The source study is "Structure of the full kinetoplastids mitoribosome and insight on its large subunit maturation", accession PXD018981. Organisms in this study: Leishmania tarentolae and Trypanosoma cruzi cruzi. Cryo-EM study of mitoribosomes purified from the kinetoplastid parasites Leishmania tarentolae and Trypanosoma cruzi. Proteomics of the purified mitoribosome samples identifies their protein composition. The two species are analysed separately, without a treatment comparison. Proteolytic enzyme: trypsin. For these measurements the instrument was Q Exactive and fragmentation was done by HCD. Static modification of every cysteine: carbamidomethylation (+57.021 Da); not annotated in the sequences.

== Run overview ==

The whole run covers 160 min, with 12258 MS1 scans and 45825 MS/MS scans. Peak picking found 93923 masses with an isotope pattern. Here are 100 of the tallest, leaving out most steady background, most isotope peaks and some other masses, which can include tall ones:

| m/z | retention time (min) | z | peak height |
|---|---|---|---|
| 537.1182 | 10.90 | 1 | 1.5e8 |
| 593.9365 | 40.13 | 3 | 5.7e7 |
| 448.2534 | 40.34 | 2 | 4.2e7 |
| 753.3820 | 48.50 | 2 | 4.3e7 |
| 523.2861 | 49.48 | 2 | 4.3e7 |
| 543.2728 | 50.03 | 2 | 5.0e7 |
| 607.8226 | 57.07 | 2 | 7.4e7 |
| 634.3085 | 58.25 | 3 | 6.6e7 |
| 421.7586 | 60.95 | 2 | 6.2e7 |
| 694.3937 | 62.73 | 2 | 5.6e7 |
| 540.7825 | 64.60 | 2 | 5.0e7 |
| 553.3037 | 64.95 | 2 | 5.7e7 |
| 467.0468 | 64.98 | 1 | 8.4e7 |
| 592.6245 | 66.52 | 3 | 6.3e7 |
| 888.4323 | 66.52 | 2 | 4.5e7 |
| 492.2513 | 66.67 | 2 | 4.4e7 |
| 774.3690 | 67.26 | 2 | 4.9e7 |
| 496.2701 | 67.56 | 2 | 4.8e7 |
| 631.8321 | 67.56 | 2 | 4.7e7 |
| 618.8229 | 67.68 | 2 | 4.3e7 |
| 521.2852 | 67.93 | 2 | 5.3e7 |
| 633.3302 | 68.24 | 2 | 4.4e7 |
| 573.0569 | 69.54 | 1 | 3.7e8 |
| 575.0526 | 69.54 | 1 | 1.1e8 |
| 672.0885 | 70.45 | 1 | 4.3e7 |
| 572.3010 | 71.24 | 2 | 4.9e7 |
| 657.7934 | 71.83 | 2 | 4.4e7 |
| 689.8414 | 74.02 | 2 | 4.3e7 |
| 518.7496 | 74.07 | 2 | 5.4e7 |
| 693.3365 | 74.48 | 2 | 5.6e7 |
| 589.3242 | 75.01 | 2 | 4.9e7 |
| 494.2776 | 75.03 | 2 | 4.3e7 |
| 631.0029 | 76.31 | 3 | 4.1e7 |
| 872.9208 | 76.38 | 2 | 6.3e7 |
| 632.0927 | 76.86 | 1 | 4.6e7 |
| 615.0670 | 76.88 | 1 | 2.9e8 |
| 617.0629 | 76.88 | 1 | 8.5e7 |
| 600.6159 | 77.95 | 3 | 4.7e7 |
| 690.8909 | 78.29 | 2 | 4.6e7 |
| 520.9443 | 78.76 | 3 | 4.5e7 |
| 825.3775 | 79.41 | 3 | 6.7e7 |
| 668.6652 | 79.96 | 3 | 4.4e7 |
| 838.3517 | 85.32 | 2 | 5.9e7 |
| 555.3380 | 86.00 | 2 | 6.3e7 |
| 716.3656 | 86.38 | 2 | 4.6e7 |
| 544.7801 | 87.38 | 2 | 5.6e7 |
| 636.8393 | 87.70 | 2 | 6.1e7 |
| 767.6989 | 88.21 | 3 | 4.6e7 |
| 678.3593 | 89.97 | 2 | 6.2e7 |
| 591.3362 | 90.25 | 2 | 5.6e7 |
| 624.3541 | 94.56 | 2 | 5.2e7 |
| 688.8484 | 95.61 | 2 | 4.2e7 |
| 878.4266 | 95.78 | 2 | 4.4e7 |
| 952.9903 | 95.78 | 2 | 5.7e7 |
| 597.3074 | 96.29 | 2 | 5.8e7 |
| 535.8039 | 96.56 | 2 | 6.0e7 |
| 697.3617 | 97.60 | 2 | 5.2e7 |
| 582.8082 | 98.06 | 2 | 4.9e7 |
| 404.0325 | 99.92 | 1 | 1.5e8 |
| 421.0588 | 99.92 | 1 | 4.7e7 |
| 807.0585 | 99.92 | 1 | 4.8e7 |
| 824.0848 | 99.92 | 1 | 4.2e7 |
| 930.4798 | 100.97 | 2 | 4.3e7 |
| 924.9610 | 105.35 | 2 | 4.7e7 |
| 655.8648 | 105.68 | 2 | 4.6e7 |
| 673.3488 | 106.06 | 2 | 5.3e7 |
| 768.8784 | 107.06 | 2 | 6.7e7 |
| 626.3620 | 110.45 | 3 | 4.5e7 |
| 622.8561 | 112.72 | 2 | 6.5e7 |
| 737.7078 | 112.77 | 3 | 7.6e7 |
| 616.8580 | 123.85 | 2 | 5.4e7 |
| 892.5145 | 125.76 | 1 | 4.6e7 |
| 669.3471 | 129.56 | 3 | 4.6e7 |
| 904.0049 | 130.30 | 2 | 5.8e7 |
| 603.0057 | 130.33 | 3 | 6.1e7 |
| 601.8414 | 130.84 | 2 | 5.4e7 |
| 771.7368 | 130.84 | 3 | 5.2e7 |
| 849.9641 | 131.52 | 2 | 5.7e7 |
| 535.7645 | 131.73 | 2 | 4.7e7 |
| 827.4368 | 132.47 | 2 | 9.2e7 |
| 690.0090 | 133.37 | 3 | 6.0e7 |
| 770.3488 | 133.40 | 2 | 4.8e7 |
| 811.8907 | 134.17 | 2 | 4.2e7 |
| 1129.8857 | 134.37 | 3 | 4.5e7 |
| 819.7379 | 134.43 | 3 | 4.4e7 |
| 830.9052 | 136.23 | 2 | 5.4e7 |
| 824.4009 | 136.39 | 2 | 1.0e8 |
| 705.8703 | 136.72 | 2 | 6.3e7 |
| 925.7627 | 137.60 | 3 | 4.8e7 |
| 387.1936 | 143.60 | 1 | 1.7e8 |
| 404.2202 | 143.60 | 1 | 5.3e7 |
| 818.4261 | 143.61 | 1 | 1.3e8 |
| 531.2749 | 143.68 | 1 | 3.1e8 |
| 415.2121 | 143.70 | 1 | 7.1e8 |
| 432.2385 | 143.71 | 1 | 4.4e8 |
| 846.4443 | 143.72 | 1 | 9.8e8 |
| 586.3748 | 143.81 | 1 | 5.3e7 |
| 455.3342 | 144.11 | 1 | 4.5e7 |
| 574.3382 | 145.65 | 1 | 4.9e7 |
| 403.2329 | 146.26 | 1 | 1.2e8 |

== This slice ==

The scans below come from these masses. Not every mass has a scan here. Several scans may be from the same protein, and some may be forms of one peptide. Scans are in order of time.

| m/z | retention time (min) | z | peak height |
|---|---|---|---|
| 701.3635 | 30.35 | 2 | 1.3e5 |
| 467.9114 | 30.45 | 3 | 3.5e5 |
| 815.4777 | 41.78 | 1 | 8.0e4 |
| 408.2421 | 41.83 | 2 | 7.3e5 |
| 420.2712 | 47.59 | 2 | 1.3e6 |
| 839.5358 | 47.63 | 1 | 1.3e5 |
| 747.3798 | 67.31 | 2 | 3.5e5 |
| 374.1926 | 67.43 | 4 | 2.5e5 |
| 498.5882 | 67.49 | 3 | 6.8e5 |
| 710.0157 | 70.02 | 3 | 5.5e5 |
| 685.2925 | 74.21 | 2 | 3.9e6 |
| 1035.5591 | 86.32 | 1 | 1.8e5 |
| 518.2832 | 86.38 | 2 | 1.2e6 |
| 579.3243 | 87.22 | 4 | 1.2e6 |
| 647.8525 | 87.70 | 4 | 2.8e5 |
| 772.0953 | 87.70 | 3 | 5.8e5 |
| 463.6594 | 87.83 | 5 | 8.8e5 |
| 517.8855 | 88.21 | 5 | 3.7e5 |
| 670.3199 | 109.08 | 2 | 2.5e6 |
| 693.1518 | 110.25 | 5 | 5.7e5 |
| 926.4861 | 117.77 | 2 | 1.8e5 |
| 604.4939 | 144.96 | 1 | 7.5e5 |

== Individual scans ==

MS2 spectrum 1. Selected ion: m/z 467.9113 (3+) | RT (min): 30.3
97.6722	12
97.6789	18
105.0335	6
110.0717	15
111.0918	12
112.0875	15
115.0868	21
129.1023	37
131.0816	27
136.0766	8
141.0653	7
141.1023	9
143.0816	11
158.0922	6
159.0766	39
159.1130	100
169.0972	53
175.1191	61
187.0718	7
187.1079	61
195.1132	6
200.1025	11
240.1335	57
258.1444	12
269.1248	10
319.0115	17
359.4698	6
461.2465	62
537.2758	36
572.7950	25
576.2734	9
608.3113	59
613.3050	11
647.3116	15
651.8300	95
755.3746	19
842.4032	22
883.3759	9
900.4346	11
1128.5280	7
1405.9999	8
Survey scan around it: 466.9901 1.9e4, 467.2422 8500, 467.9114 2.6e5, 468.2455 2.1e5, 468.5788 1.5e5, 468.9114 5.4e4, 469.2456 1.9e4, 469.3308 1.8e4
Ranking:
1. VSAAGVNRADASQR - almost certain
Source protein: Enoyl reductase (ER) domain-containing protein (LtaPh_2912000, A0A640KKY4)
Explained peaks:
- 112.0875: imm R-NH3
- 115.0868: int(AA-CO)
- 131.0816: int(SA-CO)
- 141.0653: int(SA-H2O)
- 143.0816: int(AA)
- 158.0922: y1-NH3
- 159.0766: int(SA)
- 159.1130: a2
- 169.0972: b2-H2O
- 175.1191: y1
- 187.0718: int(AD)
- 187.1079: b2
- 200.1025: int(AAG)
- 240.1335: b3-H2O
- 258.1444: b3
- 461.2465: y4
- 537.2758: y10 2+
- 572.7950: y11 2+
- 576.2734: y5
- 608.3113: y12 2+
- 647.3116: y6
- 651.8300: y13 2+
- 900.4346: y8-NH3

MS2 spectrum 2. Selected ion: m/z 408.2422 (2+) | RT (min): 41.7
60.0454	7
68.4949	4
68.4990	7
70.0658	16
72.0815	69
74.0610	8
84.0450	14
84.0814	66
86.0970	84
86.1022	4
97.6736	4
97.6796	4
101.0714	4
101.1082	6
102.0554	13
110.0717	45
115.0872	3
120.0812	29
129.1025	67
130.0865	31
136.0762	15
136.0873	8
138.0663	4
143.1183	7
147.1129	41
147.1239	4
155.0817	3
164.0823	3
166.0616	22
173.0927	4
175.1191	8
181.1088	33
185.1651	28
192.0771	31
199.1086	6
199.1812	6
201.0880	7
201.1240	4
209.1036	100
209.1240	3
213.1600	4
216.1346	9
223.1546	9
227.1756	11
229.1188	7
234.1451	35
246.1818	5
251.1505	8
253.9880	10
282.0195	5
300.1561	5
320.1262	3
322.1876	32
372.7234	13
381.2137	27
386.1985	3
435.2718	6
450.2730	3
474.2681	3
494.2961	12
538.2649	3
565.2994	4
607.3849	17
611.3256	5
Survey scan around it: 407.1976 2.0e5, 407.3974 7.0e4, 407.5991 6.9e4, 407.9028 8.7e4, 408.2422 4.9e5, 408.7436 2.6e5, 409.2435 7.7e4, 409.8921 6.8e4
Ranking:
1. AHIIFSK - almost certain
Source protein: Enoyl reductase (ER) domain-containing protein (LtaPh_2912000, A0A640KKY4)
Explained peaks:
- 60.0454: imm S
- 84.0814: imm K-NH3
- 86.0970: imm L/I
- 101.1082: imm K
- 110.0717: imm H
- 120.0812: imm F
- 129.1025: y1-H2O
- 130.0865: y1-NH3
- 147.1129: y1
- 181.1088: a2
- 199.1812: int(II-CO)
- 209.1036: b2
- 216.1346: y2-H2O
- 223.1546: int(HI-CO)
- 227.1756: int(II)
- 234.1451: y2
- 251.1505: int(HI)
- 322.1876: b3
- 372.7234: y6 2+
- 381.2137: y3
- 435.2718: b4
- 494.2961: y4
- 607.3849: y5

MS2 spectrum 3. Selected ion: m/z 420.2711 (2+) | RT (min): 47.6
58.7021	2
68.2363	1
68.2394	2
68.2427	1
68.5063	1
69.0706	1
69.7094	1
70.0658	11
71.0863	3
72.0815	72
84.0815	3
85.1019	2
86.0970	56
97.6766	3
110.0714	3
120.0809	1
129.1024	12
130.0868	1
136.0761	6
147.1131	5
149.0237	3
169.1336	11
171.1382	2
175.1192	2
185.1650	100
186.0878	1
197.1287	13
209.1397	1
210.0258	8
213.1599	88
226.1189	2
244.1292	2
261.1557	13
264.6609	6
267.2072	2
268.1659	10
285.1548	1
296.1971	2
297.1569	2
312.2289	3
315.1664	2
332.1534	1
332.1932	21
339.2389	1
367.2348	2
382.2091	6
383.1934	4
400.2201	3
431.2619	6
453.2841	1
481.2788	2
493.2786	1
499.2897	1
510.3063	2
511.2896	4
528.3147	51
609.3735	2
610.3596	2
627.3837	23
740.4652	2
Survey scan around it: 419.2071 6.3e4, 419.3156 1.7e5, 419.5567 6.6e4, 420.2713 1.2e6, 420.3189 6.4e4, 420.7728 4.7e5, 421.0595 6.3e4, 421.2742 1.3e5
Ranking:
1. VIVPVANK - almost certain
Source protein: Enoyl reductase (ER) domain-containing protein (LtaPh_2912000, A0A640KKY4)
Explained peaks:
- 70.0658: imm P
- 72.0815: imm V
- 84.0815: imm K-NH3
- 86.0970: imm L/I
- 129.1024: y1-H2O
- 130.0868: y1-NH3
- 147.1131: y1
- 169.1336: int(VP-CO)
- 185.1650: a2
- 186.0878: int(AN)
- 197.1287: int(VP)
- 213.1599: b2
- 244.1292: y2-NH3
- 261.1557: y2
- 264.6609: y5 2+
- 268.1659: int(PVA)
- 285.1548: int(VAN)
- 296.1971: int(VPV)
- 312.2289: b3
- 315.1664: y3-NH3
- 332.1932: y3
- 367.2348: int(VPVA)
- 382.2091: int(PVAN)
- 431.2619: y4
- 511.2896: y5-NH3
- 528.3147: y5
- 610.3596: y6-NH3
- 627.3837: y6
- 740.4652: y7

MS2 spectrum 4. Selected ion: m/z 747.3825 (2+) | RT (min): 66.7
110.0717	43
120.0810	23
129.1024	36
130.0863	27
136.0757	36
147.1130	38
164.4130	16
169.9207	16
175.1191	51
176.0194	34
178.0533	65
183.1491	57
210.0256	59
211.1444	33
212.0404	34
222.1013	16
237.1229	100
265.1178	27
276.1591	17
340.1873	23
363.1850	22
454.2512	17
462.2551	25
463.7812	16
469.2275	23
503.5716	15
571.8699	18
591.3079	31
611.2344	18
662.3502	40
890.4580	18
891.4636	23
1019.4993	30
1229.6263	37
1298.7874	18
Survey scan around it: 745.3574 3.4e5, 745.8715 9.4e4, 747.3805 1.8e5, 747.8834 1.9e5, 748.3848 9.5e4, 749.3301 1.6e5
Ranking:
1. TYPLEEVAHAHAR - almost certain
Source protein: Enoyl reductase (ER) domain-containing protein (LtaPh_2912000, A0A640KKY4)
Explained peaks:
- 110.0717: imm H
- 136.0757: imm Y
- 175.1191: y1
- 237.1229: a2
- 265.1178: b2
- 340.1873: int(PLE)
- 454.2512: y4
- 469.2275: int(PLEE)
- 591.3079: y5
- 662.3502: y6
- 890.4580: y8
- 1019.4993: y9
- 1229.6263: y11

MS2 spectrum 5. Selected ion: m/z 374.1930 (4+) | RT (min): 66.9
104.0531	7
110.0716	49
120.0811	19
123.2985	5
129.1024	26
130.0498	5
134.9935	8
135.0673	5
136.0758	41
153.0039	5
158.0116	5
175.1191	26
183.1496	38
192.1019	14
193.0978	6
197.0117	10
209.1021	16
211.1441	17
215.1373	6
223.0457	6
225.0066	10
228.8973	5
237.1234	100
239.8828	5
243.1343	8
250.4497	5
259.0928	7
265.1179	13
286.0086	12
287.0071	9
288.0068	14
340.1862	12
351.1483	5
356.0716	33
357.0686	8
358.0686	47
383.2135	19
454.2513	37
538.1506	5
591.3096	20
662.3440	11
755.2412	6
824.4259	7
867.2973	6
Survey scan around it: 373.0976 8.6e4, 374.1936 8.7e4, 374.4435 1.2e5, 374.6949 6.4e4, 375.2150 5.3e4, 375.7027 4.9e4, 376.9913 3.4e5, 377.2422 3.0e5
Same neutral mass as scan 4, in a different charge state and at about the same time. The peaks in common include scan 4's b2, y1, y4, y5 and y6.
Ranking:
1. TYPLEEVAHAHAR - almost certain
Source protein: Enoyl reductase (ER) domain-containing protein (LtaPh_2912000, A0A640KKY4)
Explained peaks:
- 110.0716: imm H
- 136.0758: imm Y
- 175.1191: y1
- 183.1496: int(PL-CO)
- 209.1021: int(AH)
- 211.1441: int(PL)
- 215.1373: int(LE-CO)
- 237.1234: a2
- 243.1343: int(LE)
- 259.0928: int(EE)
- 265.1179: b2
- 340.1862: int(PLE)
- 383.2135: y3
- 454.2513: y4
- 591.3096: y5
- 662.3440: y6

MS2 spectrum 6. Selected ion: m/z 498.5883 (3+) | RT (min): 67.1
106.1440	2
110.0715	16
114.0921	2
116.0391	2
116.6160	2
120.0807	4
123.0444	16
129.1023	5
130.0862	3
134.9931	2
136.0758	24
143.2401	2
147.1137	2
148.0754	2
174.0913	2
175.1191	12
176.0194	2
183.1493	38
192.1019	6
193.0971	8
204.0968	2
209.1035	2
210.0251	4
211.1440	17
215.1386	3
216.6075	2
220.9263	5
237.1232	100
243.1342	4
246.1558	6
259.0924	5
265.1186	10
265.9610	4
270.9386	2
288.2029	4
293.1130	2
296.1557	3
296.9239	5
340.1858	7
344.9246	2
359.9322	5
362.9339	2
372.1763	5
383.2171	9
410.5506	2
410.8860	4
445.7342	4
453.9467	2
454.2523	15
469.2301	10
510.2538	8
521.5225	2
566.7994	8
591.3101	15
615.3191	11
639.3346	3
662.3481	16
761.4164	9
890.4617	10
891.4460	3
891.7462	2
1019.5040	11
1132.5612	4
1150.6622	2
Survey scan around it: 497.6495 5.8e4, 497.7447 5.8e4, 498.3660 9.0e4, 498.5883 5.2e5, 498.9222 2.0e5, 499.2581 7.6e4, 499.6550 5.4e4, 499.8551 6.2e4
The same neutral mass as scan 5, at another charge and at about the same time. The peaks in common include that scan's b2, y1, y3, y4, y5 and y6.
Ranking:
1. TYPLEEVAHAHAR - almost certain
Source protein: Enoyl reductase (ER) domain-containing protein (LtaPh_2912000, A0A640KKY4)
Explained peaks:
- 110.0715: imm H
- 136.0758: imm Y
- 175.1191: y1
- 183.1493: int(PL-CO)
- 209.1035: int(AH)
- 211.1440: int(PL)
- 215.1386: int(LE-CO)
- 237.1232: a2
- 243.1342: int(LE)
- 246.1558: y2
- 259.0924: int(EE)
- 265.1186: b2
- 296.1557: y5 2+
- 340.1858: int(PLE)
- 372.1763: int(LEE)
- 383.2171: y3
- 410.5506: y11 3+
- 445.7342: y8 2+
- 454.2523: y4
- 469.2301: int(PLEE)
- 510.2538: y9 2+
- 566.7994: y10 2+
- 591.3101: y5
- 615.3191: y11 2+
- 639.3346: int(PLEEVA)
- 662.3481: y6
- 761.4164: y7
- 890.4617: y8
- 1019.5040: y9

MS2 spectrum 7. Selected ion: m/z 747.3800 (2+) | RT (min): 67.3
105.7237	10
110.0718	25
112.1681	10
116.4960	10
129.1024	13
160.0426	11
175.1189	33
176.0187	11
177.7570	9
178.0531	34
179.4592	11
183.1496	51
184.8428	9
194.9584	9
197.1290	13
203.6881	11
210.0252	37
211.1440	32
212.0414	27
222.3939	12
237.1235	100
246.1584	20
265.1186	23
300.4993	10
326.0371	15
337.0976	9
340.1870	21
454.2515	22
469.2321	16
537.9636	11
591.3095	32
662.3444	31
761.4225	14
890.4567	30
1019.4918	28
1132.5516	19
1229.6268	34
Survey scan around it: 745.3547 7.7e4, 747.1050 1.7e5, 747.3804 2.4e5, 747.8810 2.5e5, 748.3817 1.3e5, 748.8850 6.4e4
Same neutral mass as scan 6, at another charge and at about the same time. Shared peaks include that scan's y1, y2, y4, y5, y6, y7, y8 and y9.
Ranking:
1. TYPLEEVAHAHAR - almost certain
Source protein: Enoyl reductase (ER) domain-containing protein (LtaPh_2912000, A0A640KKY4)
Explained peaks:
- 110.0718: imm H
- 175.1189: y1
- 183.1496: int(PL-CO)
- 211.1440: int(PL)
- 237.1235: a2
- 246.1584: y2
- 265.1186: b2
- 340.1870: int(PLE)
- 454.2515: y4
- 469.2321: int(PLEE)
- 591.3095: y5
- 662.3444: y6
- 761.4225: y7
- 890.4567: y8
- 1019.4918: y9
- 1229.6268: y11

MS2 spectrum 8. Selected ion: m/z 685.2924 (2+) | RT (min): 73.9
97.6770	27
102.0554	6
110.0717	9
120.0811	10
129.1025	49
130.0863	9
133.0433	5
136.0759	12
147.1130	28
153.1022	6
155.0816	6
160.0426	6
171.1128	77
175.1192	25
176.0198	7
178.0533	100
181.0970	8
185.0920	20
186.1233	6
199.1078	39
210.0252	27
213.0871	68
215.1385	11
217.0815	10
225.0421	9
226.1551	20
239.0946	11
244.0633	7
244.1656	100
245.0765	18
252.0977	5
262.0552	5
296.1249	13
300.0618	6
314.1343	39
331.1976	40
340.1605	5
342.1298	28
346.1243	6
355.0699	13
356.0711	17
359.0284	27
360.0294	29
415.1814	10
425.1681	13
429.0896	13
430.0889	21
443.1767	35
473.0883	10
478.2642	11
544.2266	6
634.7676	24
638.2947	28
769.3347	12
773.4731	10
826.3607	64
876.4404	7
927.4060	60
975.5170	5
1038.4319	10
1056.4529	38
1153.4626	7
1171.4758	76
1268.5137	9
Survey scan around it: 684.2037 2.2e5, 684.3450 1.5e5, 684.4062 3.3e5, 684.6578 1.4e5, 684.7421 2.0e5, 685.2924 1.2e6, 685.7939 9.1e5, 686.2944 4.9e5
Ranking:
1. TPDETGMCFSPK - almost certain
Source protein: Enoyl reductase (ER) domain-containing protein (LtaPh_2912000, A0A640KKY4)
Explained peaks:
- 102.0554: imm E
- 120.0811: imm F
- 129.1025: y1-H2O
- 130.0863: y1-NH3
- 133.0433: imm C(cam)
- 147.1130: y1
- 171.1128: a2
- 181.0970: b2-H2O
- 185.0920: int(SP)
- 199.1078: b2
- 213.0871: int(PD)
- 217.0815: int(DE-CO)
- 226.1551: y2-H2O
- 244.1656: y2
- 245.0765: int(DE)
- 296.1249: b3-H2O
- 314.1343: b3
- 331.1976: y3
- 342.1298: int(PDE)
- 346.1243: int(DET)
- 415.1814: a4
- 425.1681: b4-H2O
- 443.1767: b4
- 478.2642: y4
- 544.2266: b5
- 634.7676: y11 2+
- 638.2947: y5
- 769.3347: y6
- 826.3607: y7
- 927.4060: y8
- 1038.4319: y9-H2O
- 1056.4529: y9
- 1153.4626: y10-H2O
- 1171.4758: y10

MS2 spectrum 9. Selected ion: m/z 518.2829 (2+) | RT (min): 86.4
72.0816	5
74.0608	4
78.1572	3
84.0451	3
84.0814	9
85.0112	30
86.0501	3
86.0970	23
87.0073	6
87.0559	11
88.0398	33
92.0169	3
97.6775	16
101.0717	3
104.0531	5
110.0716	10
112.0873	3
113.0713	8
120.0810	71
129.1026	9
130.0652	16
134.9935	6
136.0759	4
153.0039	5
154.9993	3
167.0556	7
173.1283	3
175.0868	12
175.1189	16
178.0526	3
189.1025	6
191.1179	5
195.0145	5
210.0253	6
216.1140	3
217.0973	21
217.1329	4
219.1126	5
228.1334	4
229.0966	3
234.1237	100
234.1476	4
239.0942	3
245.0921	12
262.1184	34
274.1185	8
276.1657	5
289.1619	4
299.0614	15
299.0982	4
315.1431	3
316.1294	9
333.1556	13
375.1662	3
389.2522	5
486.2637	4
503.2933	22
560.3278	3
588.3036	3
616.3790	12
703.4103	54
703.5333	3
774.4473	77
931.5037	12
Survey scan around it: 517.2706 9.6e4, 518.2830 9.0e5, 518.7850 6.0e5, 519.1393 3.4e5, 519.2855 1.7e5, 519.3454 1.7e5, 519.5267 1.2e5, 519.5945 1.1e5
Ranking:
1. NFASINLTR - almost certain
Source protein: Enoyl reductase (ER) domain-containing protein (LtaPh_2912000, A0A640KKY4)
Explained peaks:
- 74.0608: imm T
- 86.0970: imm L/I
- 87.0559: a1
- 112.0873: imm R-NH3
- 120.0810: imm F
- 175.1189: y1
- 191.1179: int(FA-CO)
- 219.1126: int(FA)
- 228.1334: int(IN)
- 234.1237: a2
- 245.0921: b2-NH3
- 262.1184: b2
- 276.1657: y2
- 315.1431: b3-H2O
- 316.1294: b3-NH3
- 333.1556: b3
- 389.2522: y3
- 486.2637: y4-NH3
- 503.2933: y4
- 616.3790: y5
- 703.4103: y6
- 774.4473: y7

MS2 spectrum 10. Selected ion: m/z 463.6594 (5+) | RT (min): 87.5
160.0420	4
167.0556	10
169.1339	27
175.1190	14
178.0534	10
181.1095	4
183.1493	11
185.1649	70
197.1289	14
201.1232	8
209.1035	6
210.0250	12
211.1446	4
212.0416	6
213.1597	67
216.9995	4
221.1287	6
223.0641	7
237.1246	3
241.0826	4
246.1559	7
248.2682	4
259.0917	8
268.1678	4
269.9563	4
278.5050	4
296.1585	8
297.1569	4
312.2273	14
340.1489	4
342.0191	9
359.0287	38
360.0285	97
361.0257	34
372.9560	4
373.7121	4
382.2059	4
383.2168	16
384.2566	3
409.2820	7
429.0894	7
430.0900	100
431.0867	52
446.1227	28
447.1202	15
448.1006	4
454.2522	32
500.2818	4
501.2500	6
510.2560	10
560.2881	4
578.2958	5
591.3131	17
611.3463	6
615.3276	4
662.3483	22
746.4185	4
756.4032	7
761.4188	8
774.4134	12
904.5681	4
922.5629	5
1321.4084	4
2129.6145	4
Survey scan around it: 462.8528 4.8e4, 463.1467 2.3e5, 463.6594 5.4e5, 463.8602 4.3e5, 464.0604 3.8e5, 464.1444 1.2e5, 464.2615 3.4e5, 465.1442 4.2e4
Relative to scan 4, the neutral mass is about 820.51 Da heavier. Recurring here: scan 4's y1, y4, y5 and y6.
Ranking:
1. VIVPVANKTYPLEEVAHAHAR - almost certain
Source protein: Enoyl reductase (ER) domain-containing protein (LtaPh_2912000, A0A640KKY4)
Explained peaks:
- 175.1190: y1
- 185.1649: a2
- 213.1597: b2
- 246.1559: y2
- 268.1678: int(PVA)
- 296.1585: y5 2+
- 312.2273: b3
- 382.2059: int(PVAN)
- 383.2168: y3
- 409.2820: b4
- 454.2522: y4
- 501.2500: y9-H2O 2+
- 510.2560: y9 2+
- 591.3131: y5
- 615.3276: y11 2+
- 662.3483: y6
- 761.4188: y7
- 904.5681: b9-H2O
- 922.5629: b9

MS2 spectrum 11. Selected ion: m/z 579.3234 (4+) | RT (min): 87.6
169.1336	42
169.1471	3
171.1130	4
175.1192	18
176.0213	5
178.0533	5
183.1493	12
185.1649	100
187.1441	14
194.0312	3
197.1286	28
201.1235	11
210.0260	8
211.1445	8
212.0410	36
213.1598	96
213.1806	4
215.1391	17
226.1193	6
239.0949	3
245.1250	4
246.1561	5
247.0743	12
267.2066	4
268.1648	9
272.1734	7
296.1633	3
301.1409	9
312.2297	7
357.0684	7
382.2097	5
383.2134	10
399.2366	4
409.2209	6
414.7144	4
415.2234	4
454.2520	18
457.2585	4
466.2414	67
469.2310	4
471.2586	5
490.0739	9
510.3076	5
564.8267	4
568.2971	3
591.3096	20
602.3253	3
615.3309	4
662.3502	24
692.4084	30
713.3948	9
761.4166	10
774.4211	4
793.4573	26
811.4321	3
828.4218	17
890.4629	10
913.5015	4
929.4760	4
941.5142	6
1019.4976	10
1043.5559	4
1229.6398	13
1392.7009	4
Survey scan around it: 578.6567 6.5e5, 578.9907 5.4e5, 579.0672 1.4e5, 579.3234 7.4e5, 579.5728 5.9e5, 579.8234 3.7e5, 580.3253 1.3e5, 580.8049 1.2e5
Same neutral mass as scan 10, at another charge and at about the same time. Shared peaks include scan 10's y2, y3, y4, y5, y5 2+, y6, y7 and y11 2+.
Ranking:
1. VIVPVANKTYPLEEVAHAHAR - almost certain
Source protein: Enoyl reductase (ER) domain-containing protein (LtaPh_2912000, A0A640KKY4)
Explained peaks:
- 169.1336: int(VP-CO)
- 171.1130: int(VA)
- 175.1192: y1
- 183.1493: int(PL-CO)
- 185.1649: a2
- 197.1286: int(VP)
- 211.1445: int(PL)
- 213.1598: b2
- 246.1561: y2
- 268.1648: int(PVA)
- 296.1633: y5 2+
- 312.2297: b3
- 382.2097: int(PVAN)
- 383.2134: y3
- 454.2520: y4
- 469.2310: int(PLEE)
- 510.3076: int(PVANK)
- 568.2971: int(PLEEV)
- 591.3096: y5
- 615.3309: y11 2+
- 662.3502: y6
- 761.4166: y7
- 811.4321: y14 2+
- 890.4629: y8
- 1019.4976: y9
- 1229.6398: y11
- 1392.7009: y12
Probable second peptide in the scan: IEREGKDITLIGFSR [z=3] - b3 399.2366, y3 409.2209, y4 466.2414, y6 692.4084, b6 713.3948, y7 793.4573, b7 828.4218

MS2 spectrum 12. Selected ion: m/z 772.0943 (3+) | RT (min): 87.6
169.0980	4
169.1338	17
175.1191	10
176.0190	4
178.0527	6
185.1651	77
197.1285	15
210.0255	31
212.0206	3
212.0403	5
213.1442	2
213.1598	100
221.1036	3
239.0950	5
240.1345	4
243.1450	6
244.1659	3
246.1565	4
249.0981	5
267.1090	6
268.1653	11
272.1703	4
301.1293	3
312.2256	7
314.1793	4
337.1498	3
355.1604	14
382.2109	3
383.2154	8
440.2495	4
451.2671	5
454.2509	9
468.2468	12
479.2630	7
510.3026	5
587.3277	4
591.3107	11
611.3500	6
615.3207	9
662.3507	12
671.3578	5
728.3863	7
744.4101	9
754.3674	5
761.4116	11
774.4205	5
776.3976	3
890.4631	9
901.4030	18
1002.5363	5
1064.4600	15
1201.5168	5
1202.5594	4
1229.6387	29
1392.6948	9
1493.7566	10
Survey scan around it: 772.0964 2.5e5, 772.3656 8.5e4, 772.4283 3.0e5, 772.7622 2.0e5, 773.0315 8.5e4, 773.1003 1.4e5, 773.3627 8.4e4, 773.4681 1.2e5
Same neutral mass as scan 10, in a different charge state and at about the same time. Recurring here: that scan's y1, y2, y3, y4, y5, y6, y7 and y11 2+.
Ranking:
1. VIVPVANKTYPLEEVAHAHAR - almost certain
Source protein: Enoyl reductase (ER) domain-containing protein (LtaPh_2912000, A0A640KKY4)
Explained peaks:
- 169.1338: int(VP-CO)
- 175.1191: y1
- 185.1651: a2
- 197.1285: int(VP)
- 213.1598: b2
- 243.1450: int(NK)
- 246.1565: y2
- 268.1653: int(PVA)
- 312.2256: b3
- 382.2109: int(PVAN)
- 383.2154: y3
- 454.2509: y4
- 510.3026: int(PVANK)
- 591.3107: y5
- 611.3500: int(PVANKT)
- 615.3207: y11 2+
- 662.3507: y6
- 761.4116: y7
- 890.4631: y8
- 1229.6387: y11
- 1392.6948: y12
- 1493.7566: y13
Probable second peptide in the scan: LVEHYFFQCSRG [z=2] - b4 479.2630, y7 901.4030, y8 1064.4600, y9 1201.5168

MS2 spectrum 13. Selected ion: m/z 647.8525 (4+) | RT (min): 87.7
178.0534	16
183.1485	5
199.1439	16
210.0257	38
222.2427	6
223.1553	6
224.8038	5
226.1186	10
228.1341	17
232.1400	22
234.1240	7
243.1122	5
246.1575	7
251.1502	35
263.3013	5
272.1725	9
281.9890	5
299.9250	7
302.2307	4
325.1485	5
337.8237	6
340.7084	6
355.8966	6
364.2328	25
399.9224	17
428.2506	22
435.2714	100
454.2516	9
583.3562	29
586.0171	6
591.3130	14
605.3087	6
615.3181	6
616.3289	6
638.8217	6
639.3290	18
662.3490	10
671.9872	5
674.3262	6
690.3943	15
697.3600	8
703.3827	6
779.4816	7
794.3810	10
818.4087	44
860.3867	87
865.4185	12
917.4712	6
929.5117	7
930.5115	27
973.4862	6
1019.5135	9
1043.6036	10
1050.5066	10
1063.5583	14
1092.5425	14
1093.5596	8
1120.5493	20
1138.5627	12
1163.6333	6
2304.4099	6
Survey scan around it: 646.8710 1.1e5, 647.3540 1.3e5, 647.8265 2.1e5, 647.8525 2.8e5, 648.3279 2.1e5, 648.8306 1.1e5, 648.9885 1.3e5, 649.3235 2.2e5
Ranking:
1. DRVIVPVAN[Deamidated]KTYPLEEVAHAHAR selected as M+2 - highly likely
Source protein: Enoyl reductase (ER) domain-containing protein (LtaPh_2912000, A0A640KKY4)
Explained peaks:
- 246.1575: y2
- 340.7084: b6 2+
- 454.2516: y4
- 583.3562: b5
- 591.3130: y5
- 615.3181: y11 2+
- 662.3490: y6
- 779.4816: b7
- 1019.5135: y9

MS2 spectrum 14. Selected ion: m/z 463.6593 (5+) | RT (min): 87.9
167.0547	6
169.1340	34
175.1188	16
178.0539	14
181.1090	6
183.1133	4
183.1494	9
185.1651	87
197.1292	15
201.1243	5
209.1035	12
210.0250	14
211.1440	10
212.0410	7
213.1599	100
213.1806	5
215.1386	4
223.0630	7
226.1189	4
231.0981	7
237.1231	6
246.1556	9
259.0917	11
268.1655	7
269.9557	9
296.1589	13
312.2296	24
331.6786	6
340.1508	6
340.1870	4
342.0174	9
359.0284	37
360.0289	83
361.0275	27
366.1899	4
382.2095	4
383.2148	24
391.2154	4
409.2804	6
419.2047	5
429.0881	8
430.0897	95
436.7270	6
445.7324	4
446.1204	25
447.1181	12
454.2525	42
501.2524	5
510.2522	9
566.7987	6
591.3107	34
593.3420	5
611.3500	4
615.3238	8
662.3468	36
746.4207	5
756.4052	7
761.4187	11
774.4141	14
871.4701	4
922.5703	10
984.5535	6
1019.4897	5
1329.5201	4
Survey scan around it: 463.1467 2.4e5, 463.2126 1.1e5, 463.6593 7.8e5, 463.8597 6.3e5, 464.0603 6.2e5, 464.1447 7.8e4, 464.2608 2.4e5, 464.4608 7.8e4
The same precursor as scan 10 and at about the same time. Recurring here: scan 10's y3, y4, y5, y5 2+, y6, y7, y9 2+ and y11 2+.
Ranking:
1. VIVPVANKTYPLEEVAHAHAR - almost certain
Source protein: Enoyl reductase (ER) domain-containing protein (LtaPh_2912000, A0A640KKY4)
Explained peaks:
- 169.1340: int(VP-CO)
- 175.1188: y1
- 181.1090: int(AH-CO)
- 183.1494: int(PL-CO)
- 185.1651: a2
- 197.1292: int(VP)
- 209.1035: int(AH)
- 211.1440: int(PL)
- 213.1599: b2
- 231.0981: int(EE-CO)
- 246.1556: y2
- 259.0917: int(EE)
- 268.1655: int(PVA)
- 296.1589: y5 2+
- 312.2296: b3
- 331.6786: y6 2+
- 340.1870: int(PLE)
- 366.1899: y3-NH3
- 382.2095: int(PVAN)
- 383.2148: y3
- 409.2804: b4
- 436.7270: y8-H2O 2+
- 445.7324: y8 2+
- 454.2525: y4
- 501.2524: y9-H2O 2+
- 510.2522: y9 2+
- 566.7987: y10 2+
- 591.3107: y5
- 611.3500: int(PVANKT)
- 615.3238: y11 2+
- 662.3468: y6
- 761.4187: y7
- 922.5703: b9

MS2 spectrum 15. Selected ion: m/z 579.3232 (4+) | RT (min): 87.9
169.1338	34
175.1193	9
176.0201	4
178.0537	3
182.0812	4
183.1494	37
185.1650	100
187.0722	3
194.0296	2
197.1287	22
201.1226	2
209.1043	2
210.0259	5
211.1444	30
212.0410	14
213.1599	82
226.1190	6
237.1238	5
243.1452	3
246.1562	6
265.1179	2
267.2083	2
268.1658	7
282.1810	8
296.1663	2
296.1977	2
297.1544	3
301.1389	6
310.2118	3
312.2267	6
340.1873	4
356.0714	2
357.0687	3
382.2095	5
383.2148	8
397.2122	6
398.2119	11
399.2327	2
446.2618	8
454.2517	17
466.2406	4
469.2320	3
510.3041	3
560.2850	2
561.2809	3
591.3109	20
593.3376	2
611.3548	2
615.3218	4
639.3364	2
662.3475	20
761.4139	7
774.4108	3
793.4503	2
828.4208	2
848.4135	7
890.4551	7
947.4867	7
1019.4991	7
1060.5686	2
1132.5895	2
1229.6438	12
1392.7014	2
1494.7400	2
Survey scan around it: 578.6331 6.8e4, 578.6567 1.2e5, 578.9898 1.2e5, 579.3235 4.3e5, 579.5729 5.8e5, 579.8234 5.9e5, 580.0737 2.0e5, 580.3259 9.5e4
The same precursor as scan 11 and at about the same time. Recurring here: scan 11's y5, y6, y7, y8, y9, y11, y11 2+ and y12.
Ranking:
1. VIVPVANKTYPLEEVAHAHAR - almost certain
Source protein: Enoyl reductase (ER) domain-containing protein (LtaPh_2912000, A0A640KKY4)
Explained peaks:
- 169.1338: int(VP-CO)
- 175.1193: y1
- 183.1494: int(PL-CO)
- 185.1650: a2
- 197.1287: int(VP)
- 209.1043: int(AH)
- 211.1444: int(PL)
- 213.1599: b2
- 237.1238: int(TY-CO)
- 243.1452: int(NK)
- 246.1562: y2
- 265.1179: int(TY)
- 268.1658: int(PVA)
- 296.1977: int(VPV)
- 310.2118: int(IVP)
- 312.2267: b3
- 340.1873: int(PLE)
- 382.2095: int(PVAN)
- 383.2148: y3
- 454.2517: y4
- 469.2320: int(PLEE)
- 510.3041: int(PVANK)
- 591.3109: y5
- 611.3548: int(PVANKT)
- 615.3218: y11 2+
- 639.3364: int(PLEEVA)
- 662.3475: y6
- 761.4139: y7
- 890.4551: y8
- 1019.4991: y9
- 1132.5895: y10
- 1229.6438: y11
- 1392.7014: y12

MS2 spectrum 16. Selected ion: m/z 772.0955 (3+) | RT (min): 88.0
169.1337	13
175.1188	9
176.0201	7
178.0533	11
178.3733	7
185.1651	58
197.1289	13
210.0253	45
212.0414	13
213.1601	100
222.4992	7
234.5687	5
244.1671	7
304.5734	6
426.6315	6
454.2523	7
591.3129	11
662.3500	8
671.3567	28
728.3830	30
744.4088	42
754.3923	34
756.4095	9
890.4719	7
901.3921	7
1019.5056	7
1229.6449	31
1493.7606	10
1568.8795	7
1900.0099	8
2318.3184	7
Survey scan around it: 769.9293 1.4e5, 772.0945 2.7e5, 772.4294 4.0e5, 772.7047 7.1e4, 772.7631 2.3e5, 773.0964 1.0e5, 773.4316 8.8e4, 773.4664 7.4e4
Same neutral mass as scan 11, in a different charge state and at about the same time. Shared peaks include scan 11's b2, y1, y4, y5, y6, y8, y9 and y11.
Ranking:
1. VIVPVANKTYPLEEVAHAHAR - highly likely
Source protein: Enoyl reductase (ER) domain-containing protein (LtaPh_2912000, A0A640KKY4)
Explained peaks:
- 169.1337: int(VP-CO)
- 175.1188: y1
- 185.1651: a2
- 197.1289: int(VP)
- 213.1601: b2
- 454.2523: y4
- 591.3129: y5
- 662.3500: y6
- 890.4719: y8
- 1019.5056: y9
- 1229.6449: y11
- 1493.7606: y13

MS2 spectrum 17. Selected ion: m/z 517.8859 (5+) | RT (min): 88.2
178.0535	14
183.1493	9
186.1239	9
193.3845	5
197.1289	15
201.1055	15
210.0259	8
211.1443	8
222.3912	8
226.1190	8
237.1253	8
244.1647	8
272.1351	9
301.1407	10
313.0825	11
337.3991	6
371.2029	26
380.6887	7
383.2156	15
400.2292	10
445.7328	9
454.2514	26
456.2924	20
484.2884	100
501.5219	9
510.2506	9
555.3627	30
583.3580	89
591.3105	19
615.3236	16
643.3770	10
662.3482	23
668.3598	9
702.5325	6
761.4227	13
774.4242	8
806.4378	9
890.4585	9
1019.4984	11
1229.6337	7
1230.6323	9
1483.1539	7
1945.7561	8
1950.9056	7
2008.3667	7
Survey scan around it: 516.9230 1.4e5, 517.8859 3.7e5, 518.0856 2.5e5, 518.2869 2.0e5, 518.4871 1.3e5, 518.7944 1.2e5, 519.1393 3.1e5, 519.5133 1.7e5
Against scan 16, the neutral mass is about 271.13 Da heavier. Recurring here: scan 16's y4, y5, y6, y8, y9 and y11. Shifted by that mass: scan 16's b2 to 484.2884 (b4 here).
Ranking:
1. DRVIVPVANKTYPLEEVAHAHAR - almost certain
Source protein: Enoyl reductase (ER) domain-containing protein (LtaPh_2912000, A0A640KKY4)
Explained peaks:
- 183.1493: int(PL-CO)
- 197.1289: int(VP)
- 211.1443: int(PL)
- 272.1351: b2
- 371.2029: b3
- 383.2156: y3
- 445.7328: y8 2+
- 454.2514: y4
- 456.2924: a4
- 484.2884: b4
- 510.2506: y9 2+
- 555.3627: a5
- 583.3580: b5
- 591.3105: y5
- 615.3236: y11 2+
- 662.3482: y6
- 668.3598: y18 3+
- 761.4227: y7
- 890.4585: y8
- 1019.4984: y9
- 1229.6337: y11
- 1230.6323: y11 13C

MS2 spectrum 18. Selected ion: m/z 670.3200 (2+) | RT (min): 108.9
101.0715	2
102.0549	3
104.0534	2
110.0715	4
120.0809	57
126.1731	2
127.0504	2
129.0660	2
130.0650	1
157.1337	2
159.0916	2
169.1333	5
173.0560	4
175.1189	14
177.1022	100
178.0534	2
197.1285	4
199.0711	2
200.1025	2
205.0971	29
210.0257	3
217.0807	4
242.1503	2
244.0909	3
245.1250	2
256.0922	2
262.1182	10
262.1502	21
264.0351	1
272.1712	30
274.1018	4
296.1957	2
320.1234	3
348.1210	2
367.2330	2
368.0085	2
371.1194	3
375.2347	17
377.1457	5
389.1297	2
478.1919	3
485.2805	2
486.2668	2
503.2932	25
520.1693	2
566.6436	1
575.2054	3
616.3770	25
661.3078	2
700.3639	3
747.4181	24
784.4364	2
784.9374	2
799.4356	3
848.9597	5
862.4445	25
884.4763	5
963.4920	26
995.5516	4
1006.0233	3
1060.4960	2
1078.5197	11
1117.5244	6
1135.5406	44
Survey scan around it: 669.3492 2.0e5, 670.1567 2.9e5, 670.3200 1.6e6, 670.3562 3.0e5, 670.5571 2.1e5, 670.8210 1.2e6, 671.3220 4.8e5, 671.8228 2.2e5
Ranking:
1. GFGDTDMLQISR - almost certain
Source protein: Enoyl reductase (ER) domain-containing protein (LtaPh_2912000, A0A640KKY4)
Explained peaks:
- 101.0715: imm Q
- 104.0534: imm M
- 120.0809: imm F
- 173.0560: int(GD)
- 175.1189: y1
- 177.1022: a2
- 199.0711: int(DT-H2O)
- 205.0971: b2
- 217.0807: int(DT)
- 242.1503: int(LQ)
- 245.1250: y2-NH3
- 256.0922: int(GDT-H2O)
- 262.1182: b3
- 262.1502: y2
- 274.1018: int(GDT)
- 320.1234: int(FGD)
- 348.1210: int(TDM)
- 375.2347: y3
- 377.1457: b4
- 389.1297: int(GDTD)
- 478.1919: b5
- 485.2805: y4-H2O
- 486.2668: y4-NH3
- 503.2932: y4
- 575.2054: b6-H2O
- 616.3770: y5
- 661.3078: prec-H2O 2+
- 747.4181: y6
- 862.4445: y7
- 963.4920: y8
- 1078.5197: y9
- 1117.5244: y10-H2O
- 1135.5406: y10

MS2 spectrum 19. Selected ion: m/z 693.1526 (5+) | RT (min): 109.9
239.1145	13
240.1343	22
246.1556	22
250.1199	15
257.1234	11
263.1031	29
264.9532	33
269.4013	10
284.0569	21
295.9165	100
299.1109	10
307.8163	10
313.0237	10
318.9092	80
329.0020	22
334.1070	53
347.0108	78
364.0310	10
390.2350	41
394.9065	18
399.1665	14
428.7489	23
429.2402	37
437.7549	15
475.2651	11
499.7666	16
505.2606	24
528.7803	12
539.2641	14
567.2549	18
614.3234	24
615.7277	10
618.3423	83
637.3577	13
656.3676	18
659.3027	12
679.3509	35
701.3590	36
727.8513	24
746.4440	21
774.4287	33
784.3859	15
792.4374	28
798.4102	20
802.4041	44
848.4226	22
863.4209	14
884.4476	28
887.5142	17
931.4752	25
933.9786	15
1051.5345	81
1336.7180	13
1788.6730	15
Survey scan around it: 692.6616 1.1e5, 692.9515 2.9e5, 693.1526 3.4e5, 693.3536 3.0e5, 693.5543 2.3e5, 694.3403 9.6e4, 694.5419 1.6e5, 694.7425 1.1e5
Ranking: no peptide assigned

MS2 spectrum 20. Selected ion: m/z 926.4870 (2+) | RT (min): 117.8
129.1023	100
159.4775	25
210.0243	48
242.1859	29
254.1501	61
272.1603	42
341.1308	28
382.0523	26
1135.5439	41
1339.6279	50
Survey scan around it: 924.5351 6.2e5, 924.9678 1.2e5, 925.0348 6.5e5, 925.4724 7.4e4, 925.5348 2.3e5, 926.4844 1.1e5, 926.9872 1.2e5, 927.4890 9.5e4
Ranking:
1. AVTLKGFGDTDMLQISR - about even
Source protein: Enoyl reductase (ER) domain-containing protein (LtaPh_2912000, A0A640KKY4), if the peptide is right
Explained peaks:
- 242.1859: int(LK)
- 254.1501: b3-H2O
- 272.1603: b3
- 1135.5439: y10
- 1339.6279: y12

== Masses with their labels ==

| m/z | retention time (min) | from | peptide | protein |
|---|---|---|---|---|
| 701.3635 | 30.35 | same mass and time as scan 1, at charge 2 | VSAAGVNRADASQR | Enoyl reductase (ER) domain-containing protein (A0A640KKY4) |
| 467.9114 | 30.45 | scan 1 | VSAAGVNRADASQR | Enoyl reductase (ER) domain-containing protein (A0A640KKY4) |
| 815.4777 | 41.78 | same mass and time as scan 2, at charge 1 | AHIIFSK | Enoyl reductase (ER) domain-containing protein (A0A640KKY4) |
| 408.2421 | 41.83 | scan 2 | AHIIFSK | Enoyl reductase (ER) domain-containing protein (A0A640KKY4) |
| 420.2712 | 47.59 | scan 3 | VIVPVANK | Enoyl reductase (ER) domain-containing protein (A0A640KKY4) |
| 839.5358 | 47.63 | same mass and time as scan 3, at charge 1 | VIVPVANK | Enoyl reductase (ER) domain-containing protein (A0A640KKY4) |
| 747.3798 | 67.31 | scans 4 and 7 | TYPLEEVAHAHAR | Enoyl reductase (ER) domain-containing protein (A0A640KKY4) |
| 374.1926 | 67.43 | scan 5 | TYPLEEVAHAHAR | Enoyl reductase (ER) domain-containing protein (A0A640KKY4) |
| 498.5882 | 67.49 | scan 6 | TYPLEEVAHAHAR | Enoyl reductase (ER) domain-containing protein (A0A640KKY4) |
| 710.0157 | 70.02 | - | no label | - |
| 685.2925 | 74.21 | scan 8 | TPDETGMCFSPK | Enoyl reductase (ER) domain-containing protein (A0A640KKY4) |
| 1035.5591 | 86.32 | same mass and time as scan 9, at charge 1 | NFASINLTR | Enoyl reductase (ER) domain-containing protein (A0A640KKY4) |
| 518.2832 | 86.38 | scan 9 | NFASINLTR | Enoyl reductase (ER) domain-containing protein (A0A640KKY4) |
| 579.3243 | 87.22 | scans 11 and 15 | VIVPVANKTYPLEEVAHAHAR | Enoyl reductase (ER) domain-containing protein (A0A640KKY4) |
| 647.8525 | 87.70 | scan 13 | DRVIVPVAN[Deamidated]KTYPLEEVAHAHAR selected as M+2 | Enoyl reductase (ER) domain-containing protein (A0A640KKY4) |
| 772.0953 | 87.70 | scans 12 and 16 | VIVPVANKTYPLEEVAHAHAR | Enoyl reductase (ER) domain-containing protein (A0A640KKY4) |
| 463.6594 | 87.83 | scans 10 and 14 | VIVPVANKTYPLEEVAHAHAR | Enoyl reductase (ER) domain-containing protein (A0A640KKY4) |
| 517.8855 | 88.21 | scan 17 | DRVIVPVANKTYPLEEVAHAHAR | Enoyl reductase (ER) domain-containing protein (A0A640KKY4) |
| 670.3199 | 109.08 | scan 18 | GFGDTDMLQISR | Enoyl reductase (ER) domain-containing protein (A0A640KKY4) |
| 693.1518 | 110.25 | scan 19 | no label | - |
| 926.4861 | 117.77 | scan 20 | AVTLKGFGDTDMLQISR (uncertain) | Enoyl reductase (ER) domain-containing protein (A0A640KKY4), if the peptide is right |
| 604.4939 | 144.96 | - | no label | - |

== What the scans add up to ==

- Scans 1, 2, 3, 4, 5, 6, 7, 8, 9, 10, 11, 12, 13, 14, 15, 16, 17 and 18: 9 peptides of Enoyl reductase (ER) domain-containing protein (LtaPh_2912000, A0A640KKY4). These scans cover residues 11-22, 38-51, 186-206, 265-271 and 297-319 of its 350 residues. Scan 20 may belong here too.